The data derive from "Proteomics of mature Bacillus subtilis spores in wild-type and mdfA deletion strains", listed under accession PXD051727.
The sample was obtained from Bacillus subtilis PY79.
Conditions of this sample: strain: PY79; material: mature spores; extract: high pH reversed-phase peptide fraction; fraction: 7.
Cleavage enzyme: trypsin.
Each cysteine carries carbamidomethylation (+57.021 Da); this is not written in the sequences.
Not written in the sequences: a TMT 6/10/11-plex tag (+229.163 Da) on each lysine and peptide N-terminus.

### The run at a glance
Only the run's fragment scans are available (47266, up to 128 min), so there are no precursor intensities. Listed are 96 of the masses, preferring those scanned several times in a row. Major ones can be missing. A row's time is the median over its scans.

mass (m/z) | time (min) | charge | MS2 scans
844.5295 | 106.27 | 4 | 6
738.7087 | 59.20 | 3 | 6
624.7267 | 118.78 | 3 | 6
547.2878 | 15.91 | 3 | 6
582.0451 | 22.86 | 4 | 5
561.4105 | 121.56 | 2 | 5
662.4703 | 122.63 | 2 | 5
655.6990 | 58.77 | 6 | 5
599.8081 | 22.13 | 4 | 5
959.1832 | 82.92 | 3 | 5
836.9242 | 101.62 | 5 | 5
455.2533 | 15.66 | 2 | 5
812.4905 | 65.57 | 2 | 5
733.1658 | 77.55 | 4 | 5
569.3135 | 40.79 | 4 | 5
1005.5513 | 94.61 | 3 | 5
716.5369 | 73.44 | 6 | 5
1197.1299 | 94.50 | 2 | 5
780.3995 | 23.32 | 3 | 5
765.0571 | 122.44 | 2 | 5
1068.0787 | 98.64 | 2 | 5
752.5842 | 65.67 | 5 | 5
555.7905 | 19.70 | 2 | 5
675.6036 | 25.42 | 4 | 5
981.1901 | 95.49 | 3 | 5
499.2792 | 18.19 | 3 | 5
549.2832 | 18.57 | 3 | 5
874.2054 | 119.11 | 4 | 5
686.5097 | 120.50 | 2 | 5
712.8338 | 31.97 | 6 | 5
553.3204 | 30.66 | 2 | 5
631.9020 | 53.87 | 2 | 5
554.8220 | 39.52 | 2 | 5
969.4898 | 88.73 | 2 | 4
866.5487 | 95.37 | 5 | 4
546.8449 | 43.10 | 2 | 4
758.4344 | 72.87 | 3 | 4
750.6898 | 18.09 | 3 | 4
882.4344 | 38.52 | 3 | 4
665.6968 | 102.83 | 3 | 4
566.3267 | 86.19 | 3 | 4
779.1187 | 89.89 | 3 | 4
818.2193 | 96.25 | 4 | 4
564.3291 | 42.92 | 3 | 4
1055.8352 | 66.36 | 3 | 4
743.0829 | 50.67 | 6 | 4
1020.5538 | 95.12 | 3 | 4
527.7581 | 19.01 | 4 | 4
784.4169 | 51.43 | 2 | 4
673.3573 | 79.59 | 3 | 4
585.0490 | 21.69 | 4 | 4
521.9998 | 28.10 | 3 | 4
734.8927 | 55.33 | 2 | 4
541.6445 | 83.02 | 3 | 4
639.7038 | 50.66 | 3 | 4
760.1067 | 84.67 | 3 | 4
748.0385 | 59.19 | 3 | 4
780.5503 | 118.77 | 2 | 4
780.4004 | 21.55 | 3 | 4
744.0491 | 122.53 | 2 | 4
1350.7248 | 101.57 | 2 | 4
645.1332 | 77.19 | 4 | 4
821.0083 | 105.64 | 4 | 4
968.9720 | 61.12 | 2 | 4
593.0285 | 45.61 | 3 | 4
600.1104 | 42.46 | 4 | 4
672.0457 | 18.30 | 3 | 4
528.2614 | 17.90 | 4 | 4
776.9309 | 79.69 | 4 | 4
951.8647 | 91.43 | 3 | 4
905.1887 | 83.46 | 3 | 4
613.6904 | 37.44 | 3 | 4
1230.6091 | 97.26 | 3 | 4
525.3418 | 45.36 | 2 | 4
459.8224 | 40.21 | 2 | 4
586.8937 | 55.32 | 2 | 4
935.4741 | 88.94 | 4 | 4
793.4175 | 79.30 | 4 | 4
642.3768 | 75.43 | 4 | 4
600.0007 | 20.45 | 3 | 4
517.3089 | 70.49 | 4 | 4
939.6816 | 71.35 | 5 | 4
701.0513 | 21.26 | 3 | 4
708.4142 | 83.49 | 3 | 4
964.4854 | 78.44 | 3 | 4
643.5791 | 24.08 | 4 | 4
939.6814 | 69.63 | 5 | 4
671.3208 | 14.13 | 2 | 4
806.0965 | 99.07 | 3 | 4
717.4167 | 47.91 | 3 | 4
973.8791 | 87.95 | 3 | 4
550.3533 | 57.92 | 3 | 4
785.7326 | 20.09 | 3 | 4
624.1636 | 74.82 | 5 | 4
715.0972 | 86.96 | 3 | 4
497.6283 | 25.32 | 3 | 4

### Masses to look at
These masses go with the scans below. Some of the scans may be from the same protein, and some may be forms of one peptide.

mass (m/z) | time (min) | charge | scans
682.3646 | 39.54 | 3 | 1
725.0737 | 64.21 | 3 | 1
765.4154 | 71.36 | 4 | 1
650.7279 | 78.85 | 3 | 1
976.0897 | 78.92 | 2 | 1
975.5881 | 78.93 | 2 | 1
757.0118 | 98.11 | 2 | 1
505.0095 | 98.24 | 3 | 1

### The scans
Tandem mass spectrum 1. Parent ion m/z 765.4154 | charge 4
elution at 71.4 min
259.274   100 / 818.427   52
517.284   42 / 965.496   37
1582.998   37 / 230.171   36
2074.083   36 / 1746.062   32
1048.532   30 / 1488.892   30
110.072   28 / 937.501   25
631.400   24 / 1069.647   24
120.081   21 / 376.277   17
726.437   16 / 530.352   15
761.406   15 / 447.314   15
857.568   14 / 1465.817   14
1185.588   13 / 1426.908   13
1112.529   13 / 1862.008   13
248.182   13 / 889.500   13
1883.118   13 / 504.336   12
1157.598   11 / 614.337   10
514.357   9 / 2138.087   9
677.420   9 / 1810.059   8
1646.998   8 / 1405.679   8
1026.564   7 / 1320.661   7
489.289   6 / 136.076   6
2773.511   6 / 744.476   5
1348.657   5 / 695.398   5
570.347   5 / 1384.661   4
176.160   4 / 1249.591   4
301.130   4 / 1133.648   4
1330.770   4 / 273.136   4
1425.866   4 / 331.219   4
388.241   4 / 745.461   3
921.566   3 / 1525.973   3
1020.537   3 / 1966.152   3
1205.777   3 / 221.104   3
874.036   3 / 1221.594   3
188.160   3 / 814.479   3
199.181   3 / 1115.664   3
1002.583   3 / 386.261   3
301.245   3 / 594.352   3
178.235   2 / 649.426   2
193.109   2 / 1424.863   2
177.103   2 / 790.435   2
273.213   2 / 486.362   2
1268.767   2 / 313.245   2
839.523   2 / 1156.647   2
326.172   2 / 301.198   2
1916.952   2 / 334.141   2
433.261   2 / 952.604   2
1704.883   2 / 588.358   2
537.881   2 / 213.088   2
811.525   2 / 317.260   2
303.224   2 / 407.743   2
Likeliest peptide: TGEPFGFM[Oxidation]HYGVKPDIITM[Oxidation]AK
Confidence: 99%
Lower-ranked matches: none found
Protein: Uncharacterized aminotransferase YhxA (yhxA, P33189)
Peak assignments:
mz,ion
110.072,imm(H)
120.081,imm(F)
136.076,imm(Y)
230.171,whole tag
303.224,a1
326.172,int. PDI
331.219,b1
376.277,y1
388.241,b2
447.314,y2
489.289,a3
514.357,int. GVK
517.284,b3
530.352,y3-CH4SO
570.347,int. KPD
594.352,y3
614.337,b4
631.400,y4-CH4SO
677.420,int. YGVK
695.398,y4
761.406,b5
790.435,a6
818.427,b6
857.568,y6-CH4SO
921.566,y6
937.501,a7
965.496,b7
1048.532,b8-CH4SO
1069.647,y8-CH4SO
1112.529,b8
1133.648,y8
1185.588,b9-CH4SO
1221.594,a9
1249.591,b9
1348.657,b10-CH4SO
1405.679,b11-CH4SO
1426.908,y9-CH4SO
1525.973,y10-CH4SO
1582.998,y11-CH4SO
1646.998,y11
1746.062,y12-CH4SO
1810.059,y12
1862.008,b13-CH4SO
1883.118,y13-CH4SO
2074.083,b15-CH4SO
2138.087,b15

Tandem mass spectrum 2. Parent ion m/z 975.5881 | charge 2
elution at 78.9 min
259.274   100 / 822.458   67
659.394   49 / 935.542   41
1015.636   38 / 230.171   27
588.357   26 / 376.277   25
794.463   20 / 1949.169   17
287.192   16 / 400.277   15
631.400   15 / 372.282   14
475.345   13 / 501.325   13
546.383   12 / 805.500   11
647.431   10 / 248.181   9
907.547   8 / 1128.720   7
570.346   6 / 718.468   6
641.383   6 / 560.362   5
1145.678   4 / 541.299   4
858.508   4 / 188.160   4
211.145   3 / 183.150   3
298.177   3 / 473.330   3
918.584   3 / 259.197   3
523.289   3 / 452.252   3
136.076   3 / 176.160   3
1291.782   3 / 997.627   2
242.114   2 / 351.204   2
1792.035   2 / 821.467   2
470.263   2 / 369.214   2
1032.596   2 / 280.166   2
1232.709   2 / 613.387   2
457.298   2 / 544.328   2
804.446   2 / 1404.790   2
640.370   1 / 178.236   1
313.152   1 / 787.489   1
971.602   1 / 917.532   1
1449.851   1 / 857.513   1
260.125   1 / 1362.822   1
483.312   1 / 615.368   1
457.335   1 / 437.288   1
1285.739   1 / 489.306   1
Likeliest peptide: GITSAYLPLSATAVK
Confidence: 99%
Lower-ranked matches: none found
Protein: Uncharacterized aminotransferase YhxA (yhxA, P33189)
Peak assignments:
mz,ion
136.076,imm(Y)
183.150,int. LP-CO
211.145,int. LP
230.171,whole tag
242.114,int. TSA-H2O
259.197,a1
260.125,int. TSA
280.166,int. PLS-H2O
287.192,b1
298.177,int. PLS
369.214,int. PLSA
372.282,a2
376.277,y1
400.277,b2
457.335,y2-H2O
470.263,int. PLSAT
473.330,a3
475.345,y2
483.312,b3-H2O
501.325,b3
541.299,int. PLSATA
546.383,y3
560.362,a4
570.346,b4-H2O
588.357,b4
631.400,a5
641.383,b5-H2O
647.431,y4
659.394,b5
718.468,y5
787.489,y6-H2O
794.463,a6
804.446,b6-H2O
805.500,y6
822.458,b6
907.547,a7
917.532,b7-H2O
918.584,y7
935.542,b7
997.627,y8-H2O
1015.636,y8
1032.596,b8
1128.720,y9
1145.678,b9
1232.709,b10
1285.739,b11-H2O
1291.782,y10
1362.822,y11
1404.790,b12
1449.851,y12

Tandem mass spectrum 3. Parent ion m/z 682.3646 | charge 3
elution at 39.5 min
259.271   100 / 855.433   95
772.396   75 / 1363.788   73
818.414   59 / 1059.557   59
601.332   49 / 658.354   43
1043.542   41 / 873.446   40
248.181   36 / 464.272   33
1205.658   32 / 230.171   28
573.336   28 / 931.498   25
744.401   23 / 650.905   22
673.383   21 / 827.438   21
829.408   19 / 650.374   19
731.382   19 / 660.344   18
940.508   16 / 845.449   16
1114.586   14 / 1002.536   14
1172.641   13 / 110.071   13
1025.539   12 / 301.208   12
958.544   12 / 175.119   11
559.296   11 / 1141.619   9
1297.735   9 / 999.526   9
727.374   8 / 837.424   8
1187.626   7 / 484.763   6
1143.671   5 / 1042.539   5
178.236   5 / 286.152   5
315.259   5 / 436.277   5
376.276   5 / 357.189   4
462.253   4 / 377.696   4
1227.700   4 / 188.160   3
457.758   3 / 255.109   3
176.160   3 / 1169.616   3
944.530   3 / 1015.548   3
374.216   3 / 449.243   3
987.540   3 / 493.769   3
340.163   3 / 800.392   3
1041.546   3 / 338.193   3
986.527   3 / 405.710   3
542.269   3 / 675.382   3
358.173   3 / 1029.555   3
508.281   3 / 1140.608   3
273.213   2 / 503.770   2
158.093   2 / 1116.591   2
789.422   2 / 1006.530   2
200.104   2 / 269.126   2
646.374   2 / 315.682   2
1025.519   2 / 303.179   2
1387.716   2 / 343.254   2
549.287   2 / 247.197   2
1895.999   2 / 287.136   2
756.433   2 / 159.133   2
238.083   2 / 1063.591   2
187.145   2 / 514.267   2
Likeliest peptide: AYHGNTLGALSATGQAQR
Confidence: 99%
Lower-ranked matches: none found
Protein: Uncharacterized aminotransferase YhxA (yhxA, P33189)
Peak assignments:
mz,ion
110.071,imm(H)
158.093,y1-NH3
175.119,y1
200.104,int. QA
230.171,whole tag
269.126,int. TGQ-H2O
273.213,a1
286.152,y2-NH3
287.136,int. TGQ
301.208,b1
303.179,y2
357.189,y3-NH3
358.173,int. ATGQ
374.216,y3
377.696,b5-H2O 2+
436.277,a2
464.272,b2
484.763,b7-H2O 2+
493.769,b7 2+
542.269,y5-NH3
549.287,b9-NH3 2+
559.296,y5
573.336,a3
601.332,b3
658.354,b4
660.344,y6
731.382,y7
744.401,a5
772.396,b5
818.414,y8
827.438,b15-H2O 2+
845.449,a6
855.433,b6-H2O
873.446,b6
931.498,y9
986.527,b7
1002.536,y10
1015.548,a8
1025.539,b8-H2O
1041.546,y11-H2O
1042.539,y11-NH3
1043.542,b8
1059.557,y11
1114.586,b9
1172.641,y12

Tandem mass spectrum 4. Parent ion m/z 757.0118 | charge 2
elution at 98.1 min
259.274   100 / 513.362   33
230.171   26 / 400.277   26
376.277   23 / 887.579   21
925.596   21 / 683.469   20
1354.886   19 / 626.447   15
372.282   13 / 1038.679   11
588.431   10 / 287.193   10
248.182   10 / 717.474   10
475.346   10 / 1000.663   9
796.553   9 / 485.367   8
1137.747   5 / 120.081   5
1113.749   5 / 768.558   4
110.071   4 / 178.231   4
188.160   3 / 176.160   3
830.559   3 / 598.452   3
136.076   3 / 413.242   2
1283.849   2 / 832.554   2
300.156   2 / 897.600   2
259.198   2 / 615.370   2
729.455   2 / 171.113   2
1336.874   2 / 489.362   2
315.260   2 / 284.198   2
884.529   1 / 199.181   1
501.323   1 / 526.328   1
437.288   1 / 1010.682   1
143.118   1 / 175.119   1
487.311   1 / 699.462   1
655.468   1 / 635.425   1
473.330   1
Likeliest peptide: GLLIGIELVK
Confidence: 99%
Lower-ranked matches: none found
Protein: Uncharacterized aminotransferase YhxA (yhxA, P33189)
Peak assignments:
mz,ion
143.118,int. IG-CO
171.113,int. IG
230.171,whole tag
259.198,a1
284.198,int. LIG
287.193,b1
300.156,int. GIE
372.282,a2
376.277,y1
400.277,b2
413.242,int. IGIE
475.346,y2
485.367,a3
513.362,b3
588.431,y3
598.452,a4
626.447,b4
683.469,b5
699.462,y4-H2O
717.474,y4
768.558,a6
796.553,b6
830.559,y5
887.579,y6
897.600,a7
925.596,b7
1000.663,y7
1010.682,a8
1038.679,b8
1113.749,y8
1137.747,b9

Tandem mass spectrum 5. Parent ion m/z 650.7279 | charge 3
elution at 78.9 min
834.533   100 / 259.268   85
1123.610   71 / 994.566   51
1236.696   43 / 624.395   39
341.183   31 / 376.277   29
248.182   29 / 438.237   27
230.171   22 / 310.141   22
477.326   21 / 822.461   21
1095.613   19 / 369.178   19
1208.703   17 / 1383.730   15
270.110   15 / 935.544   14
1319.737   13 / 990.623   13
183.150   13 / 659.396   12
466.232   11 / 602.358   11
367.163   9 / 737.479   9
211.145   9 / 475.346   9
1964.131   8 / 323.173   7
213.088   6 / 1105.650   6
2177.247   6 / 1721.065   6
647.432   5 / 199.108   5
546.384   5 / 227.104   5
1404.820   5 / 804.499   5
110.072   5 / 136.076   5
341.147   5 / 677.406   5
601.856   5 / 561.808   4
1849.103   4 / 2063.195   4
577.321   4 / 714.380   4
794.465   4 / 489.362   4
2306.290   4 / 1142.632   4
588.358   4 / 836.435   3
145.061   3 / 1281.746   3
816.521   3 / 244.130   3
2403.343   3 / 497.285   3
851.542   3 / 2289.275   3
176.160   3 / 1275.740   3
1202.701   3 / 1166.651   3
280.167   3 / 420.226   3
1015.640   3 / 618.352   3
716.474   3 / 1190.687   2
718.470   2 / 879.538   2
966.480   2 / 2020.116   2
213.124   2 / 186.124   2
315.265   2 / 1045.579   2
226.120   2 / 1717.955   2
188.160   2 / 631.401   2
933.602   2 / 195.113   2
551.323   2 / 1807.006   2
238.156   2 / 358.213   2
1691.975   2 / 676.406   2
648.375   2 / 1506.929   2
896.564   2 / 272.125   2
The same neutral mass as scan 2, at another charge and at about the same time. Shared peaks include scan 2's b6, b7, y1, y2, y3, y4, y5 and y8.
Likeliest peptide: GITSAYLPLSATAVK
Confidence: 90%
Lower-ranked matches: none found
Protein: Uncharacterized aminotransferase YhxA (yhxA, P33189)
Peak assignments:
mz,ion
136.076,imm(Y)
230.171,whole tag
376.277,y1
475.346,y2
546.384,y3
588.358,b4
631.401,a5
647.432,y4
659.396,b5
718.470,y5
794.465,a6
822.461,b6
935.544,b7
1015.640,y8

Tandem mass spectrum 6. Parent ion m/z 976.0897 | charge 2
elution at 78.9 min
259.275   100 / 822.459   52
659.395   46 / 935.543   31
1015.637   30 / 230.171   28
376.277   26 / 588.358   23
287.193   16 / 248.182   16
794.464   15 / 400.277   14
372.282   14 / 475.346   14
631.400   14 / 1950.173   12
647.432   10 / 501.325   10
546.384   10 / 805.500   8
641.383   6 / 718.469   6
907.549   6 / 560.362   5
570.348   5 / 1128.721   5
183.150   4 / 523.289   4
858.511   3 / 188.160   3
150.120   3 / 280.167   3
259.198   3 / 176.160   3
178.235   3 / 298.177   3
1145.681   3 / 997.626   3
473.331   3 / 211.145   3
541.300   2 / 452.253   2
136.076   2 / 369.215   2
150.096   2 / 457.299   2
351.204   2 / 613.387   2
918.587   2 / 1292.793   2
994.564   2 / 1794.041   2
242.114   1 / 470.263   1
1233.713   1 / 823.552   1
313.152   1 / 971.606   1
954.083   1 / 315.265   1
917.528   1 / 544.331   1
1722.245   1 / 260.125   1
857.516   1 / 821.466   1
Likeliest peptide: GITSAYLPLSATAVK as its M+1 isotope
Confidence: 99%
Lower-ranked matches: none found
Protein: Uncharacterized aminotransferase YhxA (yhxA, P33189)
Peak assignments:
mz,ion
136.076,imm(Y)
183.150,int. LP-CO
211.145,int. LP
230.171,whole tag
242.114,int. TSA-H2O
259.198,a1
260.125,int. TSA
280.167,int. PLS-H2O
287.193,b1
298.177,int. PLS
369.215,int. PLSA
372.282,a2
376.277,y1
400.277,b2
470.263,int. PLSAT
473.331,a3
475.346,y2
501.325,b3
541.300,int. PLSATA
546.384,y3
560.362,a4
570.348,b4-H2O
588.358,b4
631.400,a5
641.383,b5-H2O
647.432,y4
659.395,b5
718.469,y5
794.464,a6
805.500,y6
822.459,b6
907.549,a7
917.528,b7-H2O
918.587,y7
935.543,b7
997.626,y8-H2O
1015.637,y8
1128.721,y9
1145.681,b9
1950.173,prec

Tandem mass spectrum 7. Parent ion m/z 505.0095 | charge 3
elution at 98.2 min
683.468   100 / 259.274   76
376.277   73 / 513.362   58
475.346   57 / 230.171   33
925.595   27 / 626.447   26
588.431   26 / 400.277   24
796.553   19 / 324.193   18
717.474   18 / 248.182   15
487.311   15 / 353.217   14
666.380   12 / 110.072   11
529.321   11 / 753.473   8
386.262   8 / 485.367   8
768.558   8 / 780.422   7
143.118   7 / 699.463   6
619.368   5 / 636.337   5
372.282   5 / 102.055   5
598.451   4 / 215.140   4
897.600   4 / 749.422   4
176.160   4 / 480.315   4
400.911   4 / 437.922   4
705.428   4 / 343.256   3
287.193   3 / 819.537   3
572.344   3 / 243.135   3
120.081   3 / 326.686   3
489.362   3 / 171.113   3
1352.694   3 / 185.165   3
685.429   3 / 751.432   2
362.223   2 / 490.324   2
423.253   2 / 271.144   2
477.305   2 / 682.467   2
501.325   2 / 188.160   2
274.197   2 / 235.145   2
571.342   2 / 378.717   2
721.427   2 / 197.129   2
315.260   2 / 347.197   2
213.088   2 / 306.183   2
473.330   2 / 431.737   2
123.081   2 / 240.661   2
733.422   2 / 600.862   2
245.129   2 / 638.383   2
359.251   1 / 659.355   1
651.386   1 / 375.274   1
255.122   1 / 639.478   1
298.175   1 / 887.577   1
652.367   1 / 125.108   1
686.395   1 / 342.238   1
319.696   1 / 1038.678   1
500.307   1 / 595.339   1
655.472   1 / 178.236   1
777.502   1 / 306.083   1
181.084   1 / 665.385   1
Same neutral mass as scan 4, in a different charge state and at about the same time. Recurring here: that scan's b6, b7, b8, y1, y2, y3, y4 and y6.
Likeliest peptide: GLLIGIELVK
Confidence: 99%
Lower-ranked matches: none found
Protein: Uncharacterized aminotransferase YhxA (yhxA, P33189)
Peak assignments:
mz,ion
102.055,imm(E)
143.118,int. IG-CO
171.113,int. IG
215.140,int. IE-CO
230.171,whole tag
243.135,int. IE
287.193,b1
359.251,y1-NH3
372.282,a2
376.277,y1
400.277,b2
475.346,y2
485.367,a3
513.362,b3
588.431,y3
598.451,a4
626.447,b4
655.472,a5
683.468,b5
699.463,y4-H2O
717.474,y4
768.558,a6
796.553,b6
887.577,y6
897.600,a7
925.595,b7
1038.678,b8

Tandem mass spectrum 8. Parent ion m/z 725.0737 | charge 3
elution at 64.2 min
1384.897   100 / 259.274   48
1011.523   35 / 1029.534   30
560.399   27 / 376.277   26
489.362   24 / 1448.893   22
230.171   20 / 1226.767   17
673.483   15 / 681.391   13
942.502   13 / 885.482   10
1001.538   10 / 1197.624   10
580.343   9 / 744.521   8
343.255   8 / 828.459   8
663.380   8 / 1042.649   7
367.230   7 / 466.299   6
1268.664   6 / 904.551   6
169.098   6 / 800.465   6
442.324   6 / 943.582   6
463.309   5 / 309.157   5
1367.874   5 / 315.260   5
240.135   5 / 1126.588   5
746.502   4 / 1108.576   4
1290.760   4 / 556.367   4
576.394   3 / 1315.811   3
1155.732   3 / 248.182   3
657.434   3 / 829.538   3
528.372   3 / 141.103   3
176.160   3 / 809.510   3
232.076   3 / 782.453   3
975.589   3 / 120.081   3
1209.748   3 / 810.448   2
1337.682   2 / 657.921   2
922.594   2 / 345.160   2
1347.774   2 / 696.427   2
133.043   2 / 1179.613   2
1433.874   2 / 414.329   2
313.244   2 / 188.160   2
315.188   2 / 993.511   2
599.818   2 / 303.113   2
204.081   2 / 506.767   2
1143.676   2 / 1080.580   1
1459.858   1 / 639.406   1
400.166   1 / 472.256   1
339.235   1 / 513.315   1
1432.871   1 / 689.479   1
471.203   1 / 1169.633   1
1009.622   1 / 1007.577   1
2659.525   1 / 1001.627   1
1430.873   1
Likeliest peptide: HVNTFGGSPAACALALK as its M+1 isotope
Confidence: 99%
Lower-ranked matches: none found
Protein: Uncharacterized aminotransferase YhxA (yhxA, P33189)
Peak assignments:
mz,ion
120.081,imm(F)
133.043,imm(C(cam))
141.103,int. PA-CO
169.098,int. PA
204.081,int. AC-CO
230.171,whole tag
232.076,int. AC
240.135,int. PAA
303.113,int. AAC
339.235,a1
345.160,int. CAL
367.230,b1
376.277,y1
400.166,int. PAAC
466.299,b2
471.203,int. PAACA
489.362,y2
560.399,y3
580.343,b3
663.380,b4-H2O
673.483,y4
681.391,b4
744.521,y5
800.465,a5
810.448,b5-H2O
828.459,b5
885.482,b6
904.551,y6
942.502,b7
975.589,y7
1001.538,a8
1011.523,b8-H2O
1029.534,b8
1108.576,b9-H2O
1126.588,b9
1143.676,y9
1169.633,a10
1179.613,b10-H2O
1197.624,b10
1268.664,b11

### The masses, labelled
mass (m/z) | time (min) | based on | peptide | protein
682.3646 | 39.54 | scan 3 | AYHGNTLGALSATGQAQR | yhxA
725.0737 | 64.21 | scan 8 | HVNTFGGSPAACALALK as its M+1 isotope | yhxA
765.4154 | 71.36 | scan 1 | TGEPFGFM[Oxidation]HYGVKPDIITM[Oxidation]AK | yhxA
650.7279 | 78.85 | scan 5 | GITSAYLPLSATAVK | yhxA
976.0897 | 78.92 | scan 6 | GITSAYLPLSATAVK as its M+1 isotope | yhxA
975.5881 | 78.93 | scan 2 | GITSAYLPLSATAVK | yhxA
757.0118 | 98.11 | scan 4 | GLLIGIELVK | yhxA
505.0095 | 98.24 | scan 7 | GLLIGIELVK | yhxA

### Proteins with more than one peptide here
- Scans 1, 2, 3, 4, 5, 6, 7 and 8: 5 peptides of Uncharacterized aminotransferase YhxA (yhxA, P33189). These scans cover residues 151-168, 263-298, 316-332 and 373-382 of its 450 residues.